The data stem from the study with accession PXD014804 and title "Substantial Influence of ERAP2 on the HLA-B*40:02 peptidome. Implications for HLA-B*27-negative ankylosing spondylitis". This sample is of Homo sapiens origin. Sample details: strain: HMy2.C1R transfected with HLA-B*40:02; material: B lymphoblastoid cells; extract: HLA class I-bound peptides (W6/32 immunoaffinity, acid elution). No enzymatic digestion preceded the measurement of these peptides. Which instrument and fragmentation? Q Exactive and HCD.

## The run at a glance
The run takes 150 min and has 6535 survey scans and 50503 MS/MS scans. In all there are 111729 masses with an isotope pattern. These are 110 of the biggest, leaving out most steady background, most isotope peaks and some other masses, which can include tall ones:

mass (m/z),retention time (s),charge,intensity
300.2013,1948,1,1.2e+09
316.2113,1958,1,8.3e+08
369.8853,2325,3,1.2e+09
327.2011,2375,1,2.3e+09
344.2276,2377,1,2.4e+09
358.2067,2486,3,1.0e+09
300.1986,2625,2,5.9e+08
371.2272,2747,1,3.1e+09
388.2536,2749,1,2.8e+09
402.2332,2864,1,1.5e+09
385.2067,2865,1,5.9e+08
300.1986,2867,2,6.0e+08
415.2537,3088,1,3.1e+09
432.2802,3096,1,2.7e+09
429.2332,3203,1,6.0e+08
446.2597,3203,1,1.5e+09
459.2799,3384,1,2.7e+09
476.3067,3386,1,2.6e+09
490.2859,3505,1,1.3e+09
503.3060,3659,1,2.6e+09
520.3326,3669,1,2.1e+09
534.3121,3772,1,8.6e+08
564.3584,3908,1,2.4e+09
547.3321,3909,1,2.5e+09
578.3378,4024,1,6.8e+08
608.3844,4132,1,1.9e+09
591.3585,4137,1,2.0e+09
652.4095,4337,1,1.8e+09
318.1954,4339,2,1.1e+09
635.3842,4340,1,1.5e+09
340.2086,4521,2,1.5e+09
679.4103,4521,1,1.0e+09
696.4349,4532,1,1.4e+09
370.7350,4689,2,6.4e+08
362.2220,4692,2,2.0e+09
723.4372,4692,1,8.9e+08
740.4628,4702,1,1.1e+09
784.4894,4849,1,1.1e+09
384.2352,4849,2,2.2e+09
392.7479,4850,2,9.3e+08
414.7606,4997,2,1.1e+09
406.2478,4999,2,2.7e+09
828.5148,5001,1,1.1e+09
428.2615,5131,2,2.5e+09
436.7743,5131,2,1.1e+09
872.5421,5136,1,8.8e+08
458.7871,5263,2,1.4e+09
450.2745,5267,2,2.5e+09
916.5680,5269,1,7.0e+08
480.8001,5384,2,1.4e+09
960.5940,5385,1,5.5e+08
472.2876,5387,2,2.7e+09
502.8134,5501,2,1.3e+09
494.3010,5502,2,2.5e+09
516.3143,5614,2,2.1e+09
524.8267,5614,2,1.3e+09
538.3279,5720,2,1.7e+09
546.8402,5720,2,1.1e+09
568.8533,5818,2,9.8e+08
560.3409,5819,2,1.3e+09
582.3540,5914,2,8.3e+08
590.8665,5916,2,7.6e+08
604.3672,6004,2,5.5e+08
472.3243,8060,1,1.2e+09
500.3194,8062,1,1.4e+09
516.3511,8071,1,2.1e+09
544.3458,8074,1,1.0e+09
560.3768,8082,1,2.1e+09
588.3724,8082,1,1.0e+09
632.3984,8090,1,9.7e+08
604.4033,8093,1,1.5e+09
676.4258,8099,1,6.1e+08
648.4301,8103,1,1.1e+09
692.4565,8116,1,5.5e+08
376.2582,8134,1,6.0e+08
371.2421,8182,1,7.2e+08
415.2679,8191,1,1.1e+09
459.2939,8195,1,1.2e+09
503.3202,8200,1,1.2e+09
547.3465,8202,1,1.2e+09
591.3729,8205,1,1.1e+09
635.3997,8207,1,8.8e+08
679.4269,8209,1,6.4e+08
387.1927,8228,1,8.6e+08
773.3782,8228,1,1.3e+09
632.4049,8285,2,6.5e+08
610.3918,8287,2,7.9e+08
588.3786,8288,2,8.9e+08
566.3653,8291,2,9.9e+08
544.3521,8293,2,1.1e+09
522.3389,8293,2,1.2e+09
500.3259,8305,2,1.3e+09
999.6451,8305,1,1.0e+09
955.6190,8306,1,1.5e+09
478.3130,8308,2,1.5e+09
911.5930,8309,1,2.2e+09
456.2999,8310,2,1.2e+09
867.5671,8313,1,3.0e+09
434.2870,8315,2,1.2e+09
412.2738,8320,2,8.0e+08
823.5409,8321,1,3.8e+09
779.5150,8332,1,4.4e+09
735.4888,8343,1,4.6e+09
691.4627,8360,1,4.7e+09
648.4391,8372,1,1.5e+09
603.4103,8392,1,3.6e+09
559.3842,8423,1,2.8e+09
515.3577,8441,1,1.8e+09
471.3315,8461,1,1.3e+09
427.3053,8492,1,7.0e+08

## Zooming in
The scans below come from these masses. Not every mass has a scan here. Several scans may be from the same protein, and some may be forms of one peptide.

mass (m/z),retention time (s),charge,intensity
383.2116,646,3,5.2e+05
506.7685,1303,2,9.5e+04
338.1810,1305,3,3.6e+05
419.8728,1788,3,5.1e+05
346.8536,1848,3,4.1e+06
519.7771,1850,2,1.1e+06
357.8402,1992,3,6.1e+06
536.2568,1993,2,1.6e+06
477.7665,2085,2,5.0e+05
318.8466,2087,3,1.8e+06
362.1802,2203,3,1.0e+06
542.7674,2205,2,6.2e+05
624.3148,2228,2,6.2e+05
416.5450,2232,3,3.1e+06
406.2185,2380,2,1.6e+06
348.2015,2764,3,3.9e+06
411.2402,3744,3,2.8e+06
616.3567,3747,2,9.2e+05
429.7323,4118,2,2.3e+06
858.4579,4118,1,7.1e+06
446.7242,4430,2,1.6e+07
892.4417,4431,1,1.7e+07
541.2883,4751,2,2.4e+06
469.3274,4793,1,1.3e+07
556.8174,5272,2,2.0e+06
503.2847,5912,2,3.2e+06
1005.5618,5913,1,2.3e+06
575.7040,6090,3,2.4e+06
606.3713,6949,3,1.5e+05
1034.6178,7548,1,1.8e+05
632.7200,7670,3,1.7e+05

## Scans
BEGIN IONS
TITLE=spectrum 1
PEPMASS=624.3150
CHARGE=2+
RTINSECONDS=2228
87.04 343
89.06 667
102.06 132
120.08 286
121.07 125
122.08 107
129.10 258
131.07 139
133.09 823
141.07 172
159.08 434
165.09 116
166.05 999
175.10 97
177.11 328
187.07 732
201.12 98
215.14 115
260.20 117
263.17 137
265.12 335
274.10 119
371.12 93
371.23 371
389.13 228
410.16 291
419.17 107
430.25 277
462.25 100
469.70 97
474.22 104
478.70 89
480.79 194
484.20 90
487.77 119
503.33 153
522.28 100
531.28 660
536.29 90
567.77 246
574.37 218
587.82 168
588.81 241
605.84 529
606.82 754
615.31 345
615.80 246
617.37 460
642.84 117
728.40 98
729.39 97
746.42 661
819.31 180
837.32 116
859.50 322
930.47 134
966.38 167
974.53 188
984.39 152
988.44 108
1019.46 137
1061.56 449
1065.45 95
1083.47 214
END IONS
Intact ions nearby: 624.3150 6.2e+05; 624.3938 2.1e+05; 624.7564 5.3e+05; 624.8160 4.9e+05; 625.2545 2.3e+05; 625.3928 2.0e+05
Match: GESDLENSRKL
Est. probability: 0.99
Peak labels: 102.06 is Imm-E; 159.08 is a2; 187.07 is b2; 260.20 is y2; 274.10 is b3; 371.12 is b4-H2O; 389.13 is b4; 430.25 is y7(2+); 484.20 is b5-H2O; 487.77 is y8(2+); 503.33 is y4; 522.28 is y9-H2O(2+); 531.28 is y9(2+); 615.31 is parent-H2O(2+); 615.80 is parent-NH3(2+); 617.37 is y5; 728.40 is y6-H2O; 729.39 is y6-NH3; 746.42 is y6; 859.50 is y7; 974.53 is y8; 988.44 is b9; 1061.56 is y9

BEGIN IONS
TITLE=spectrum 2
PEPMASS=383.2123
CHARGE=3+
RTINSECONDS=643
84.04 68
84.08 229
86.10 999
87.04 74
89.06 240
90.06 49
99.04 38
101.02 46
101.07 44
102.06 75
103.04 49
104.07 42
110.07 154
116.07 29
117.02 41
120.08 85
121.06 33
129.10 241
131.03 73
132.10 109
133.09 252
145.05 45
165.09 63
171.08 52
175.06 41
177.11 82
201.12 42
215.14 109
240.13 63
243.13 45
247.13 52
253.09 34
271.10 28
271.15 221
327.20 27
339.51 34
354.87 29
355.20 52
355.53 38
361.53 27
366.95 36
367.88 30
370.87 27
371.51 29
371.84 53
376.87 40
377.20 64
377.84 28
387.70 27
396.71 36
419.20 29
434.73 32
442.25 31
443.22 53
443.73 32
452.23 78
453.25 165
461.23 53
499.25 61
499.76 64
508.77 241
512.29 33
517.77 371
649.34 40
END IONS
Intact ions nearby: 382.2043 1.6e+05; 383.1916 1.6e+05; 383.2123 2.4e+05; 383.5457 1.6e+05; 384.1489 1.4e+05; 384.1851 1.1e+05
Match: LEKQHKHDL
Est. probability: 0.99
Peak labels: 84.04 is Imm-E-H2O; 84.08 is Imm-K-NH3; 86.10 is Imm-L/I; 101.07 is Imm-Q; 102.06 is Imm-E; 110.07 is Imm-H; 132.10 is y1; 177.11 is b3-H2O(2+); 215.14 is a2; 243.13 is b2; 247.13 is y2; 253.09 is HD internal; 442.25 is b7-H2O(2+); 453.25 is y7(2+); 499.76 is b8-H2O(2+); 508.77 is b8(2+); 512.29 is y4; 517.77 is y8(2+); 649.34 is y5

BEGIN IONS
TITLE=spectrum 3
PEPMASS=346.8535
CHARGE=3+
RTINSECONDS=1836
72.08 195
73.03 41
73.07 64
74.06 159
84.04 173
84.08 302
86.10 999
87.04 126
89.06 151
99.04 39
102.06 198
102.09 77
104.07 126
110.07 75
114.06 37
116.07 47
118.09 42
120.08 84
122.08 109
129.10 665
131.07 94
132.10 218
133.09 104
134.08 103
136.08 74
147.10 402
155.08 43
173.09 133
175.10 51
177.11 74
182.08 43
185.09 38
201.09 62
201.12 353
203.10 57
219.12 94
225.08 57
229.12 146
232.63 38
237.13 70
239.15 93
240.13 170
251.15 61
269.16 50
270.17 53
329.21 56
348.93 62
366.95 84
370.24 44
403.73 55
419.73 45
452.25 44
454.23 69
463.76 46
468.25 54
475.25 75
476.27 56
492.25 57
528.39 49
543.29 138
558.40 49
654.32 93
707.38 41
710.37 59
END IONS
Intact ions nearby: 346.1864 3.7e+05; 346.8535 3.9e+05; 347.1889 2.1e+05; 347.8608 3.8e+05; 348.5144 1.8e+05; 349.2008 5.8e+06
Match: AEKYAKESL
Est. probability: 0.99
Peak labels: 84.04 is Imm-E-H2O; 84.08 is Imm-K-NH3; 86.10 is Imm-L/I; 102.06 is Imm-E; 132.10 is y1; 136.08 is Imm-Y; 173.09 is a2; 201.09 is b2; 201.12 is y2-H2O; 419.73 is y7(2+); 454.23 is b8(2+); 475.25 is y8-H2O(2+); 476.27 is y4; 492.25 is b4; 710.37 is y6

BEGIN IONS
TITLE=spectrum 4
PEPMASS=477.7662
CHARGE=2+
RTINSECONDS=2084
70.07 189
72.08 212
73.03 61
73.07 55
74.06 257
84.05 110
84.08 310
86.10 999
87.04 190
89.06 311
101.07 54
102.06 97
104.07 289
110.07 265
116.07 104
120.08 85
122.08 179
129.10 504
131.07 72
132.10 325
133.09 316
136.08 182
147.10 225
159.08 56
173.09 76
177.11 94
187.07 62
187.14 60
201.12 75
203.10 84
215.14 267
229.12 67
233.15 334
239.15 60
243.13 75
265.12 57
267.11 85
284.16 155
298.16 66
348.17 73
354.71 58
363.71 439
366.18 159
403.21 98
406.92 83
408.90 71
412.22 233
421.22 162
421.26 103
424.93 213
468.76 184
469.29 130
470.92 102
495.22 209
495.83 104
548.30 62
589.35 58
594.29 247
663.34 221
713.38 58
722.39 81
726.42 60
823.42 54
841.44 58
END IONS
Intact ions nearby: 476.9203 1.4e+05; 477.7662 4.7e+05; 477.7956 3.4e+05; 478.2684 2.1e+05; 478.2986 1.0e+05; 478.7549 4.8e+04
Match: LDHEVKTL
Est. probability: 0.99
Peak labels: 72.08 is Imm-V; 74.06 is Imm-T; 84.05 is Imm-E-H2O; 84.08 is Imm-K-NH3; 86.10 is Imm-L/I; 102.06 is Imm-E; 110.07 is Imm-H; 132.10 is y1; 201.12 is a2; 215.14 is y2-H2O; 229.12 is b2; 233.15 is y2; 267.11 is HE internal; 348.17 is b3-H2O; 354.71 is y6-H2O(2+); 363.71 is y6(2+); 366.18 is b3; 403.21 is b7-H2O(2+); 412.22 is b7(2+); 421.22 is y7(2+); 468.76 is parent-H2O(2+); 495.22 is b4; 589.35 is y5; 594.29 is b5; 722.39 is b6; 823.42 is b7; 841.44 is y7

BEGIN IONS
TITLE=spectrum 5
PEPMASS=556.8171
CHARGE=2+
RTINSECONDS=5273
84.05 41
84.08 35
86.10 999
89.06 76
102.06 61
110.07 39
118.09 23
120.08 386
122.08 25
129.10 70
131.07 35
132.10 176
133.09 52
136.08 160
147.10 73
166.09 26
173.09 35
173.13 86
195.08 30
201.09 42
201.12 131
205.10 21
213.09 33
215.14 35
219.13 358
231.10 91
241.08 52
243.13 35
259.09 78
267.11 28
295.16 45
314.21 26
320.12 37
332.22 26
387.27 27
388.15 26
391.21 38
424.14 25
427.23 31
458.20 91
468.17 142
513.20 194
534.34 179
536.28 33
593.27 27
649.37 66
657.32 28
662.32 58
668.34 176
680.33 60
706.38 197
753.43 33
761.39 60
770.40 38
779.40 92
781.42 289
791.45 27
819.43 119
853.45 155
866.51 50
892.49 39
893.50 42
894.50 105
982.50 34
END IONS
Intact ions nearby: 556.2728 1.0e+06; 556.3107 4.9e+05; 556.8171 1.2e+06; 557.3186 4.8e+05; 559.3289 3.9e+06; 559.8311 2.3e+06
Match: none found

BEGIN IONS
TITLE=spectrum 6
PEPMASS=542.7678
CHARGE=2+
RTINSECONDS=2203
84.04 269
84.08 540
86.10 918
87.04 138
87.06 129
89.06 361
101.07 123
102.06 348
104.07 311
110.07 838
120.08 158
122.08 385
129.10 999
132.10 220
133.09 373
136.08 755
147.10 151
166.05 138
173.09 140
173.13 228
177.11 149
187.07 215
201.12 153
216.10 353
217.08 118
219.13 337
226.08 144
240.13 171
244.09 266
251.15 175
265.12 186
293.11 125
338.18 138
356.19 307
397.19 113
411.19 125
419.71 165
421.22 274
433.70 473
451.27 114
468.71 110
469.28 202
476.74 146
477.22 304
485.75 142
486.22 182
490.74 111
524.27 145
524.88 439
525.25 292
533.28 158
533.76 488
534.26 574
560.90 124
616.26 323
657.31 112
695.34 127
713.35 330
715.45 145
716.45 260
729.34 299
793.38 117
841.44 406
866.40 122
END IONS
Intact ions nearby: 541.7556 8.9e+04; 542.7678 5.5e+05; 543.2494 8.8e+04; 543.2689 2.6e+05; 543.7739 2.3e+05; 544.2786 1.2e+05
Match: NEKEDIHSL
Est. probability: 0.99
Peak labels: 84.04 is Imm-E-H2O; 84.08 is Imm-K-NH3; 86.10 is Imm-L/I; 87.06 is a1; 102.06 is Imm-E; 110.07 is Imm-H; 132.10 is y1; 201.12 is y2-H2O; 216.10 is a2; 219.13 is y2; 226.08 is b2-H2O; 244.09 is b2; 251.15 is IH internal; 338.18 is y3-H2O; 356.19 is y3; 421.22 is y7(2+); 433.70 is b7(2+); 451.27 is y4-H2O; 468.71 is b8-NH3(2+); 469.28 is y4; 476.74 is y8-H2O(2+); 477.22 is b8(2+); 485.75 is y8(2+); 533.76 is parent-H2O(2+); 534.26 is parent-NH3(2+); 616.26 is b5; 695.34 is y6-H2O; 713.35 is y6; 729.34 is b6; 841.44 is y7; 866.40 is b7

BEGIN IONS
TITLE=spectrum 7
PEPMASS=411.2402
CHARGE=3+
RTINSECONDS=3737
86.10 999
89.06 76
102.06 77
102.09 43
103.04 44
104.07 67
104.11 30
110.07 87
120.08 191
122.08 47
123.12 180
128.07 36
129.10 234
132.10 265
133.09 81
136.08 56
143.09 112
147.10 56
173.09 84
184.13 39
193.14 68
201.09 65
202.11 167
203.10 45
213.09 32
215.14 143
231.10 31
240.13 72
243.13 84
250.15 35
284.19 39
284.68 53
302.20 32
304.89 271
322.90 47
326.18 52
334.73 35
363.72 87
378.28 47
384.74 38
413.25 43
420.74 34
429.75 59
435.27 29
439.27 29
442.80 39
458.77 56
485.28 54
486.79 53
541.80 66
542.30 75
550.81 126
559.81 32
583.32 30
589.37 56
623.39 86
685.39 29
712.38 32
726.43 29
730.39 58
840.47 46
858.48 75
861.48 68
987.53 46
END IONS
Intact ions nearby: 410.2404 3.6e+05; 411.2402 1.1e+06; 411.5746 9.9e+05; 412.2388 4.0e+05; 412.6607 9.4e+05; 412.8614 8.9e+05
Match: IEKFIREPSL
Est. probability: 0.99
Peak labels: 86.10 is Imm-L/I; 102.06 is Imm-E; 120.08 is Imm-F; 132.10 is y1; 215.14 is a2; 243.13 is b2; 458.77 is b7(2+); 541.80 is b9-H2O(2+); 542.30 is b9-H2O(2+)+i; 550.81 is b9(2+); 559.81 is y9(2+); 583.32 is y5-H2O; 861.48 is y7

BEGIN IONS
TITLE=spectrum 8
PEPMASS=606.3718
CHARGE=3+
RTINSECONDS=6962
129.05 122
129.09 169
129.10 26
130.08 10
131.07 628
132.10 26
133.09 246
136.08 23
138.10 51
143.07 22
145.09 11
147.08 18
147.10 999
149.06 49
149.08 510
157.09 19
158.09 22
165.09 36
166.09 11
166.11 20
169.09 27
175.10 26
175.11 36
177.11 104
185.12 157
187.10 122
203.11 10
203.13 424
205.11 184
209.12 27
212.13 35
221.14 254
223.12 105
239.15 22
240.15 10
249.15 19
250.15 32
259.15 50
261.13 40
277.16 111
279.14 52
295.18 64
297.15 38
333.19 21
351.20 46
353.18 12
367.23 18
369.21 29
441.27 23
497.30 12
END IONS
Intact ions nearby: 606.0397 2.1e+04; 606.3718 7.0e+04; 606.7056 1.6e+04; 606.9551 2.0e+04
Match: not identified

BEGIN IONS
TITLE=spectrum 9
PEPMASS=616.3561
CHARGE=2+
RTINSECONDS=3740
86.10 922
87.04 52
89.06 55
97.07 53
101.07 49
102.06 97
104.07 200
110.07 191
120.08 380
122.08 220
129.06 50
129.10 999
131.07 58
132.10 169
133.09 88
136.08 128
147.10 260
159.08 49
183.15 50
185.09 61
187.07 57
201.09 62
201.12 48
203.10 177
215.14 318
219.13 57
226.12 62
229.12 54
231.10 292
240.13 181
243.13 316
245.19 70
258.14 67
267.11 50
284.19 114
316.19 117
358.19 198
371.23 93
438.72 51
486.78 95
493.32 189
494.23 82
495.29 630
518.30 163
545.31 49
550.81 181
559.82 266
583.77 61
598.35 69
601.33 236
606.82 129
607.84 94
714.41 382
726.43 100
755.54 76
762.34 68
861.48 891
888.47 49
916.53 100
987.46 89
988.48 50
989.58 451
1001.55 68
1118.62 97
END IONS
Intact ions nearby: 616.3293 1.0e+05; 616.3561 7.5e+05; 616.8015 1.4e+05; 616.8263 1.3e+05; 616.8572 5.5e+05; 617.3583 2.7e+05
Same neutral mass as scan 7, at another charge and at about the same time. The peaks in common include scan 7's b2, b9(2+), y1, y7 and y9(2+).
Match: IEKFIREPSL
Est. probability: 0.99
Peak labels: 86.10 is Imm-L/I; 102.06 is Imm-E; 120.08 is Imm-F; 132.10 is y1; 185.09 is PS internal; 201.12 is y2-H2O; 215.14 is a2; 219.13 is y2; 240.13 is EK-H2O internal; 243.13 is b2; 258.14 is EK internal; 316.19 is y3; 371.23 is b3; 486.78 is y8-NH3(2+); 495.29 is y8(2+); 518.30 is b4; 550.81 is b9(2+); 559.82 is y9(2+); 601.33 is y5; 607.84 is parent-NH3(2+); 714.41 is y6; 861.48 is y7; 916.53 is b7; 989.58 is y8; 1118.62 is y9

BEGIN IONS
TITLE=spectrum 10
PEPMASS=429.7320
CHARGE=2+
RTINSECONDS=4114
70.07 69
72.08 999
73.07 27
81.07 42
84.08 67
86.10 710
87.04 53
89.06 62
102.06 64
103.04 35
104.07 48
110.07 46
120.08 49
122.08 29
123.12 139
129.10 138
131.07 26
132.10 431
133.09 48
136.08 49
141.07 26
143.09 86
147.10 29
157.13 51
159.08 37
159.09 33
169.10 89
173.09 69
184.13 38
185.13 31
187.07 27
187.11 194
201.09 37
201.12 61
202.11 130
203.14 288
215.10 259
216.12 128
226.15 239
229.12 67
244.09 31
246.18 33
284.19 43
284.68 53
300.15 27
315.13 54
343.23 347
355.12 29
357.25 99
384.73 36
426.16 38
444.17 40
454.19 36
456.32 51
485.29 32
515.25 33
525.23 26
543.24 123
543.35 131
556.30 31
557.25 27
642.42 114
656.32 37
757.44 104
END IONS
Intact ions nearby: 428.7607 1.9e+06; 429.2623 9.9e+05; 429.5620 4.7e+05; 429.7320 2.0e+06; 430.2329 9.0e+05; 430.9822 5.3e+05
Match: VEAGDAIAL
Est. probability: 0.95
Peak labels: 72.08 is Imm-V; 86.10 is Imm-L/I; 102.06 is Imm-E; 132.10 is y1; 159.08 is DA-CO internal; 173.09 is EA-CO internal; 185.13 is y2-H2O; 187.07 is DA internal; 201.09 is EA internal; 201.12 is a2; 203.14 is y2; 229.12 is b2; 244.09 is AGD internal; 300.15 is b3; 315.13 is AGDA internal; 454.19 is b5-H2O; 515.25 is a6; 525.23 is b6-H2O; 543.24 is b6; 656.32 is b7

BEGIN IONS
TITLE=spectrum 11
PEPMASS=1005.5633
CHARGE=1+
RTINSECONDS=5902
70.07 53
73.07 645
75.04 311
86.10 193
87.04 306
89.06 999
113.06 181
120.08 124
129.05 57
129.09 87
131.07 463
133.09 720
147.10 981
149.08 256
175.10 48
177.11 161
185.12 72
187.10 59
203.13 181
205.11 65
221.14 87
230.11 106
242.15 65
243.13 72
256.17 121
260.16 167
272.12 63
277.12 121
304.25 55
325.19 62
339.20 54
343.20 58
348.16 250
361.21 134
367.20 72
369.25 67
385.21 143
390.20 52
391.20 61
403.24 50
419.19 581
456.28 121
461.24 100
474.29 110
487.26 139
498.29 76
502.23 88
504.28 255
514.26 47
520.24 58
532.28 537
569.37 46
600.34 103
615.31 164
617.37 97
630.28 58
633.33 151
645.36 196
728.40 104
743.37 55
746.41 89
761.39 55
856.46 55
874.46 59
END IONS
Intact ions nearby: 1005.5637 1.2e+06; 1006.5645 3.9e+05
Match: FEAAILTQL
Est. probability: 0.99
Peak labels: 86.10 is Imm-L/I; 120.08 is Imm-F; 242.15 is y2-H2O; 256.17 is AAI internal; 260.16 is y2; 272.12 is EAA internal; 277.12 is b2; 343.20 is y3-H2O; 348.16 is b3; 361.21 is y3; 369.25 is AAIL internal; 385.21 is EAAI internal; 391.20 is a4; 419.19 is b4; 456.28 is y4-H2O; 474.29 is y4; 504.28 is a5; 514.26 is b5-H2O; 532.28 is b5; 569.37 is y5-H2O; 617.37 is a6; 645.36 is b6; 728.40 is b7-H2O; 746.41 is b7; 856.46 is b8-H2O; 874.46 is b8

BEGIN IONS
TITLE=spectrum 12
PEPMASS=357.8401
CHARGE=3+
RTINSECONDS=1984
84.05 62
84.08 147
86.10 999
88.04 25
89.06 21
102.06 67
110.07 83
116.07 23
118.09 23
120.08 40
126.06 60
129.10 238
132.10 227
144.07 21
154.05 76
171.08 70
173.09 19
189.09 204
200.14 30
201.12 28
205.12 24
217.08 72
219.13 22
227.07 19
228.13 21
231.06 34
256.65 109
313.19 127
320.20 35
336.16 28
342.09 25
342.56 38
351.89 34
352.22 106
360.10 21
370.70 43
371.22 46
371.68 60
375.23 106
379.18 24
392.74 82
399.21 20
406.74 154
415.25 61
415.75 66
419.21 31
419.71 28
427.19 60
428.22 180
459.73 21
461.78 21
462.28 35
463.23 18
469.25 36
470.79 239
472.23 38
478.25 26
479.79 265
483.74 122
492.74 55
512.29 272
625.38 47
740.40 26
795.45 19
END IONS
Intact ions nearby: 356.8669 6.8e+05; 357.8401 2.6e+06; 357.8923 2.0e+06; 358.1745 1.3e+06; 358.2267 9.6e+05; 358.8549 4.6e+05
Match: SEDDIHRSI
Est. probability: 0.99
Peak labels: 84.05 is Imm-E-H2O; 86.10 is Imm-L/I; 88.04 is Imm-D; 102.06 is Imm-E; 110.07 is Imm-H; 132.10 is y1; 189.09 is a2; 201.12 is y2-H2O; 217.08 is b2; 219.13 is y2; 231.06 is DD internal; 256.65 is y4(2+); 313.19 is y5(2+); 342.09 is EDD-H2O internal; 360.10 is EDD internal; 375.23 is y3; 419.21 is y7-H2O(2+); 419.71 is y7-NH3(2+); 427.19 is b7(2+); 428.22 is y7(2+); 483.74 is y8-H2O(2+); 492.74 is y8(2+); 512.29 is y4; 625.38 is y5; 740.40 is y6

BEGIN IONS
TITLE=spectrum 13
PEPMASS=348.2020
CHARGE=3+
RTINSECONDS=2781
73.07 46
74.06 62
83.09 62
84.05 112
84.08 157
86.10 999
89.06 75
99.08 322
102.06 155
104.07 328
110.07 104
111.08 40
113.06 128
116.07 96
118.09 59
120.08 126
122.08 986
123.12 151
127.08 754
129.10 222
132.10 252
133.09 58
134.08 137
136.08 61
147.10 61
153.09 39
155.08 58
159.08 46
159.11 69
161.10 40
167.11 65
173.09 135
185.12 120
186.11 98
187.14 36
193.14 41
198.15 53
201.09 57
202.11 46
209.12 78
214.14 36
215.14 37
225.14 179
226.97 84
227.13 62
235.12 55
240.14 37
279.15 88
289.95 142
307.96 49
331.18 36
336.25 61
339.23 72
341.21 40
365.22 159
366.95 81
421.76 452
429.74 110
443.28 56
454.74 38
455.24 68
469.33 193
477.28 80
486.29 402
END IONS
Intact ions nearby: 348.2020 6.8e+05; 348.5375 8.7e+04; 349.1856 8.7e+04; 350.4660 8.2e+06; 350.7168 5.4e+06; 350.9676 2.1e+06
Match: no peptide assigned

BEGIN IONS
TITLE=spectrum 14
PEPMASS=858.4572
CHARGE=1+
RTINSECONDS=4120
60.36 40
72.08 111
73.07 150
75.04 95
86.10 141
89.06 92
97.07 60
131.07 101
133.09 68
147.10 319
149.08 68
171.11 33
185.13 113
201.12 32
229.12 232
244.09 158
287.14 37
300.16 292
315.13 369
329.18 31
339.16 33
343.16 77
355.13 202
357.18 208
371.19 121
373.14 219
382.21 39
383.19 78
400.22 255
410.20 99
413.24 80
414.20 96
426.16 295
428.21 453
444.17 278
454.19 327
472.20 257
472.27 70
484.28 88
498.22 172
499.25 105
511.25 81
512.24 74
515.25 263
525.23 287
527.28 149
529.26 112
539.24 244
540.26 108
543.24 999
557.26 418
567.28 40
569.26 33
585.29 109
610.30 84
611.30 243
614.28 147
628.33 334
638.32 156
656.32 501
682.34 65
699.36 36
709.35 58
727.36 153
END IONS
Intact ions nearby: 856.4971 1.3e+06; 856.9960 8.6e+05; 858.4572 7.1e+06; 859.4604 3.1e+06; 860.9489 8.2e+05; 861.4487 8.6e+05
The same neutral mass as scan 10, at another charge and at about the same time. Shared peaks include that scan's b2, b3, b6 and b7.
Match: VEAGDAIAL
Est. probability: 0.98
Peak labels: 72.08 is Imm-V; 86.10 is Imm-L/I; 185.13 is y2-H2O; 201.12 is a2; 229.12 is b2; 244.09 is AGD internal; 300.16 is b3; 315.13 is AGDA internal; 329.18 is a4; 339.16 is b4-H2O; 357.18 is b4; 371.19 is DAIA internal; 373.14 is EAGD internal; 454.19 is b5-H2O; 472.20 is b5; 484.28 is y5-H2O; 515.25 is a6; 525.23 is b6-H2O; 543.24 is b6; 628.33 is a7; 638.32 is b7-H2O; 656.32 is b7; 709.35 is b8-H2O; 727.36 is b8

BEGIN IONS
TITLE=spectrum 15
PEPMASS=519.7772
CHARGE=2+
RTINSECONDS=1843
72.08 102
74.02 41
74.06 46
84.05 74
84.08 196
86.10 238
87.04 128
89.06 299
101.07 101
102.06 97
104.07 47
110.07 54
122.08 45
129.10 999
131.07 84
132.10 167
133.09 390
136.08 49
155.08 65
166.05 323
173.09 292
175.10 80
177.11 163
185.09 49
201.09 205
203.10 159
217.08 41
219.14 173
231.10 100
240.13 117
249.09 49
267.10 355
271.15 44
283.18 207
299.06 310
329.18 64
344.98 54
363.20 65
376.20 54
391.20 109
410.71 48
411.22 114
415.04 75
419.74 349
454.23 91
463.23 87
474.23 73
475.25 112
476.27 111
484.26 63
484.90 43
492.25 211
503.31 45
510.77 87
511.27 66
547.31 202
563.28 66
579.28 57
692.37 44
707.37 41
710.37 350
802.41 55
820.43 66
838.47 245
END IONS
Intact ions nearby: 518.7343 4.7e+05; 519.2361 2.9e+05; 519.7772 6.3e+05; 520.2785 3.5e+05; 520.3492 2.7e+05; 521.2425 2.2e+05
Same neutral mass as scan 3, at another charge and at about the same time. Recurring here: that scan's b2, b4, b8(2+), y1, y4, y6 and y7(2+).
Match: AEKYAKESL
Est. probability: 0.99
Peak labels: 84.05 is Imm-E-H2O; 84.08 is Imm-K-NH3; 86.10 is Imm-L/I; 102.06 is Imm-E; 132.10 is y1; 136.08 is Imm-Y; 173.09 is a2; 201.09 is b2; 219.14 is y2; 329.18 is b3; 363.20 is KYA internal; 410.71 is b7(2+); 411.22 is y7-NH3(2+); 419.74 is y7(2+); 454.23 is b8(2+); 474.23 is b4-H2O; 475.25 is y8-H2O(2+); 476.27 is y4; 484.26 is y8(2+); 492.25 is b4; 510.77 is parent-H2O(2+); 511.27 is parent-NH3(2+); 547.31 is y5; 563.28 is b5; 692.37 is y6-H2O; 710.37 is y6; 802.41 is b7-H2O; 820.43 is b7; 838.47 is y7

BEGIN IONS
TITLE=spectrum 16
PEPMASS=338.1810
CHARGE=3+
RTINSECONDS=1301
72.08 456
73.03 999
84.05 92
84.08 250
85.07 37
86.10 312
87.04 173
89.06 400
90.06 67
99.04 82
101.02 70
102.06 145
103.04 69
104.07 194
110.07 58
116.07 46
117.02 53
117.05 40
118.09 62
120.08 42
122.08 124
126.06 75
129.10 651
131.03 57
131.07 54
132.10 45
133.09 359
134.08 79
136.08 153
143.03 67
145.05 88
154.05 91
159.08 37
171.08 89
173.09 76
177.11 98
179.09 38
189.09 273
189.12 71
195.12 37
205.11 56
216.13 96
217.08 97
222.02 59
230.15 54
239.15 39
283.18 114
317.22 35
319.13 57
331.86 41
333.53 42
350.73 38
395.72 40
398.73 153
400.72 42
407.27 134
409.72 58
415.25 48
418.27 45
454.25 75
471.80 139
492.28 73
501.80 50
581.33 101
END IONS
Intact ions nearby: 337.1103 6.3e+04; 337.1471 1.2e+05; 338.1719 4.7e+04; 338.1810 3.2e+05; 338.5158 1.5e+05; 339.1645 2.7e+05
Match: SESKYTKVA
Est. probability: 0.99
Peak labels: 72.08 is Imm-V; 84.05 is Imm-E-H2O; 84.08 is Imm-K-NH3; 90.06 is y1; 102.06 is Imm-E; 136.08 is Imm-Y; 189.09 is a2; 189.12 is y2; 217.08 is b2; 317.22 is y3; 398.73 is y7(2+); 418.27 is y4; 454.25 is y8-H2O(2+); 581.33 is y5

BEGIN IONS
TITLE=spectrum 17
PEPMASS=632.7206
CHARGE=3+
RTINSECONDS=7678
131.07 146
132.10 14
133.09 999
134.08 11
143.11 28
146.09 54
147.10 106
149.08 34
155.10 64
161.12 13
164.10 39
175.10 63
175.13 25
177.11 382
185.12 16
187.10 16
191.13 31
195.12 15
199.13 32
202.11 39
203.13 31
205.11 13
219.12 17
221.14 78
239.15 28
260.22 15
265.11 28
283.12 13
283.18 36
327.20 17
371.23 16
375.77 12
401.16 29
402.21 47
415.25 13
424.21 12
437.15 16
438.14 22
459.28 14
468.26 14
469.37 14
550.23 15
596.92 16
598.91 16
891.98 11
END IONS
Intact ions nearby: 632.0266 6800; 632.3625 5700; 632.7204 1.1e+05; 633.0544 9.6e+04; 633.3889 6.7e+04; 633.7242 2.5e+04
Match: no reliable match

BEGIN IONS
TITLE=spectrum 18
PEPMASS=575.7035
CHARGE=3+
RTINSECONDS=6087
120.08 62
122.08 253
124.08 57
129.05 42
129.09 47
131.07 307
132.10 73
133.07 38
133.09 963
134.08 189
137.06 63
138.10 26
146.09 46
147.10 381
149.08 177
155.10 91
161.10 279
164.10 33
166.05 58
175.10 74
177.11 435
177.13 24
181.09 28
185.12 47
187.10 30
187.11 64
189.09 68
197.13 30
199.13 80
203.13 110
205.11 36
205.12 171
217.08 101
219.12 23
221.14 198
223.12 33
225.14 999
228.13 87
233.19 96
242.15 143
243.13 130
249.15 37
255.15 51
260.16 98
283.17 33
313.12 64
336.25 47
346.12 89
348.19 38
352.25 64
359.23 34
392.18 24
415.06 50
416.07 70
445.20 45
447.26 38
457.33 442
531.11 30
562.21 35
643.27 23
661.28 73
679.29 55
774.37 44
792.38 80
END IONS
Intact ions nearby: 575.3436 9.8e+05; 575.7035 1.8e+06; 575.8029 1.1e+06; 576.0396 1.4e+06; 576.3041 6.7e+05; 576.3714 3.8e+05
Match: no reliable match

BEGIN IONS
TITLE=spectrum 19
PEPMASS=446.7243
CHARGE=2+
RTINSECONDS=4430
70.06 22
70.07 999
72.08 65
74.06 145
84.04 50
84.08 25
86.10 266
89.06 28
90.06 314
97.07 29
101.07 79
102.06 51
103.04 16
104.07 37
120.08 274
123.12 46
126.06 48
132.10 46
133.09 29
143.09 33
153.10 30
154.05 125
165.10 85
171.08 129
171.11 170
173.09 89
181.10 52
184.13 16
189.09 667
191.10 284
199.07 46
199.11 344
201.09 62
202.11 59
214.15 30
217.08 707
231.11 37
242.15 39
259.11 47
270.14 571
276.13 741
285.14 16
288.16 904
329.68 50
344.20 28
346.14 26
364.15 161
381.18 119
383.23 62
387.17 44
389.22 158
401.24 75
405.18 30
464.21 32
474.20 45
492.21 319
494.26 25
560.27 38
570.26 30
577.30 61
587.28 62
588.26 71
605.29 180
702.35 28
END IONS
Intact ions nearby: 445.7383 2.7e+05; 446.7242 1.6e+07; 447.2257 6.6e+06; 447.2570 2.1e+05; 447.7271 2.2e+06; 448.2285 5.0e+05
Match: SEFQIPTA
Est. probability: 0.99
Peak labels: 70.07 is Imm-P; 74.06 is Imm-T; 84.04 is Imm-E-H2O; 86.10 is Imm-L/I; 90.06 is y1; 101.07 is Imm-Q; 102.06 is Imm-E; 120.08 is Imm-F; 171.11 is PT-CO internal; 173.09 is y2-H2O; 181.10 is PT-H2O internal; 189.09 is a2; 191.10 is y2; 199.07 is b2-H2O; 199.11 is PT internal; 214.15 is QI-CO internal; 217.08 is b2; 242.15 is QI internal; 270.14 is y3-H2O; 276.13 is FQ internal; 288.16 is y3; 346.14 is b3-H2O; 364.15 is b3; 383.23 is y4-H2O; 387.17 is EFQ-H2O internal; 389.22 is FQI internal; 401.24 is y4; 405.18 is EFQ internal; 464.21 is a4; 474.20 is b4-H2O; 492.21 is b4; 577.30 is a5; 587.28 is b5-H2O; 588.26 is b5-NH3; 605.29 is b5; 702.35 is b6

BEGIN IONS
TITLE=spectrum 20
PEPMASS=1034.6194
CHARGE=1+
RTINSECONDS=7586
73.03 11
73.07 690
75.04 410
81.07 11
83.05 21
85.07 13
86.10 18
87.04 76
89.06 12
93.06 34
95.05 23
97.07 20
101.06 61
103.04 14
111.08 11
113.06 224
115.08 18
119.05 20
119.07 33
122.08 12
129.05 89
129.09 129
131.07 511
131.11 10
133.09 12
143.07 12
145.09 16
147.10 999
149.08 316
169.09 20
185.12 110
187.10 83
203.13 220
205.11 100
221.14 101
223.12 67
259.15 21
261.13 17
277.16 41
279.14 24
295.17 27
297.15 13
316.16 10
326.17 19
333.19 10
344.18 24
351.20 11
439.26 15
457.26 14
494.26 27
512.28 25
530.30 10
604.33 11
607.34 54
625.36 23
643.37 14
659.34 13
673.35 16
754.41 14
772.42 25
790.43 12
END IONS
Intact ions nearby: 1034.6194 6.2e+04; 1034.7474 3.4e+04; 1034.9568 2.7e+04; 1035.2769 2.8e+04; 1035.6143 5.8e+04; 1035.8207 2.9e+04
Match: LETLFSVLL
Est. probability: 0.90
Peak labels: 86.10 is Imm-L/I; 344.18 is b3; 439.26 is b4-H2O; 457.26 is b4; 604.33 is b5; 673.35 is b6-H2O; 772.42 is b7-H2O; 790.43 is b7

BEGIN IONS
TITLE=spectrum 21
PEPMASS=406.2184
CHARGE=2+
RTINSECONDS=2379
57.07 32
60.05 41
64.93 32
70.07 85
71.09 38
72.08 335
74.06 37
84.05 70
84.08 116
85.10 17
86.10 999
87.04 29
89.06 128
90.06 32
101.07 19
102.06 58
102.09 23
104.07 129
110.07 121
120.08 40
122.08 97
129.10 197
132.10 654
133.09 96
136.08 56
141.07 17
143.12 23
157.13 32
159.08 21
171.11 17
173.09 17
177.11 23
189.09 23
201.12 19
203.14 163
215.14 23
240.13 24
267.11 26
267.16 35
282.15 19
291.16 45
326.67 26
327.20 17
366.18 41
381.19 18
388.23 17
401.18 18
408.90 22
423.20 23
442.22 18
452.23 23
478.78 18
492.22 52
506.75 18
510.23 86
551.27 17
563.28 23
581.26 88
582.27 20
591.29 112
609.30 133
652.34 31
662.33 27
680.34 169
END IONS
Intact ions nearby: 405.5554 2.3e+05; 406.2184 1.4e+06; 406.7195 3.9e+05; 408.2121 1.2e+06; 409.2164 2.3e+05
Match: VEHGSVAL
Est. probability: 0.90
Peak labels: 60.05 is Imm-S; 72.08 is Imm-V; 84.05 is Imm-E-H2O; 86.10 is Imm-L/I; 102.06 is Imm-E; 110.07 is Imm-H; 132.10 is y1; 143.12 is VA-CO internal; 171.11 is VA internal; 201.12 is a2; 203.14 is y2; 267.11 is EH internal; 366.18 is b3; 381.19 is HGSV internal; 423.20 is b4; 492.22 is b5-H2O; 510.23 is b5; 591.29 is b6-H2O; 609.30 is b6; 652.34 is a7; 662.33 is b7-H2O; 680.34 is b7

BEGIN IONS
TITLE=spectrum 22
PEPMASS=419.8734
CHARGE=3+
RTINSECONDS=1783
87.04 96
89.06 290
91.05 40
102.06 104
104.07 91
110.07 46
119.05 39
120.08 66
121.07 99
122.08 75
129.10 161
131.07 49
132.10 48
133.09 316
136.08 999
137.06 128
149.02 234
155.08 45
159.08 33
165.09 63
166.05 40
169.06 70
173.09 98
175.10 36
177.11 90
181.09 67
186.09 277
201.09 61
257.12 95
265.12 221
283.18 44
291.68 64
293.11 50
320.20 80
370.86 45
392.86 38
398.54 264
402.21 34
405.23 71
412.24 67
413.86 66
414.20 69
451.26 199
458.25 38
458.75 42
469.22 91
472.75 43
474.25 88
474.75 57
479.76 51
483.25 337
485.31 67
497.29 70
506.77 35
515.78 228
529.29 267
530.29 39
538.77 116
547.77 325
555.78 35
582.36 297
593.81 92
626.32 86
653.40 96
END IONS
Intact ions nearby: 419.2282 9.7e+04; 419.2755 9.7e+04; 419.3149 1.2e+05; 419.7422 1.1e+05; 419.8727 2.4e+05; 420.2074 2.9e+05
Match: YEKRPDFRM(ox)
Est. probability: 0.95
Peak labels: 102.06 is Imm-E; 120.08 is Imm-F; 136.08 is Imm-Y; 166.05 is y1; 265.12 is a2; 293.11 is b2; 398.54 is parent-CH4SO(3+); 414.20 is parent-NH3(3+); 451.26 is y7-CH4SO(2+); 469.22 is y3; 474.25 is y7-H2O(2+); 483.25 is y7(2+); 497.29 is KRPD internal; 515.78 is y8-CH4SO(2+); 538.77 is y8-H2O(2+); 547.77 is y8(2+)

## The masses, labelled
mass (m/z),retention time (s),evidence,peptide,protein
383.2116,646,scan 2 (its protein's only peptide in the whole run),LEKQHKHDL,PAF1 (rests on one peptide)
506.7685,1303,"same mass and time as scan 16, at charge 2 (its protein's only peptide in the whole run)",SESKYTKVA,TMEM131 (rests on one peptide)
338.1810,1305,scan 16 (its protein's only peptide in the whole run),SESKYTKVA,TMEM131 (rests on one peptide)
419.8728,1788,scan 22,YEKRPDFRM(ox),CHAF1A
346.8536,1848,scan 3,AEKYAKESL,PSMA3
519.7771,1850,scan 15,AEKYAKESL,PSMA3
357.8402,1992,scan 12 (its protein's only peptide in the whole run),SEDDIHRSI,YTHDF1 (or a close relative) (rests on one peptide)
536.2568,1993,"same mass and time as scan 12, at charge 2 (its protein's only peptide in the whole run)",SEDDIHRSI,YTHDF1 (or a close relative) (rests on one peptide)
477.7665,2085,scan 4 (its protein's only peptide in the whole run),LDHEVKTL,BLOC1S1 (rests on one peptide)
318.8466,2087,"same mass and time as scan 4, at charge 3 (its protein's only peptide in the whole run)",LDHEVKTL,BLOC1S1 (rests on one peptide)
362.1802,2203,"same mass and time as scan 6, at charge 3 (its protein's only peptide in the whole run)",NEKEDIHSL,LRRCC1 (rests on one peptide)
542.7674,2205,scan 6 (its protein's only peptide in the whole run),NEKEDIHSL,LRRCC1 (rests on one peptide)
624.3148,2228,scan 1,GESDLENSRKL,TLN1
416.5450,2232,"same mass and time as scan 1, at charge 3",GESDLENSRKL,TLN1
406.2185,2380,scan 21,VEHGSVAL,TLN1
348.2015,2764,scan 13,unlabelled,-
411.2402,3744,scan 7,IEKFIREPSL,ALG2
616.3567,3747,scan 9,IEKFIREPSL,ALG2
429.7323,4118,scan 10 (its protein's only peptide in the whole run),VEAGDAIAL,SMIM30 (rests on one peptide)
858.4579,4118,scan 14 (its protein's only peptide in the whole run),VEAGDAIAL,SMIM30 (rests on one peptide)
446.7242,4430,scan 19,SEFQIPTA,FCRLA
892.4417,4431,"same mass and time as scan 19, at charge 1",SEFQIPTA,FCRLA
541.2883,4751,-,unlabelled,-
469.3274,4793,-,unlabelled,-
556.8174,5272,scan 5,unlabelled,-
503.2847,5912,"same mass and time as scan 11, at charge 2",FEAAILTQL,EXOSC4
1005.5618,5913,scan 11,FEAAILTQL,EXOSC4
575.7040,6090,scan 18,unlabelled,-
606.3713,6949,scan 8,unlabelled,-
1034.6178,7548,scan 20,LETLFSVLL,IARS1
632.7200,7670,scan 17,unlabelled,-

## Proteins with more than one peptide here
- Scans 1 and 21: 2 peptides of Talin-1 (TLN1, Q9Y490). These scans cover residues 442-449 and 846-856 of its 2541 residues.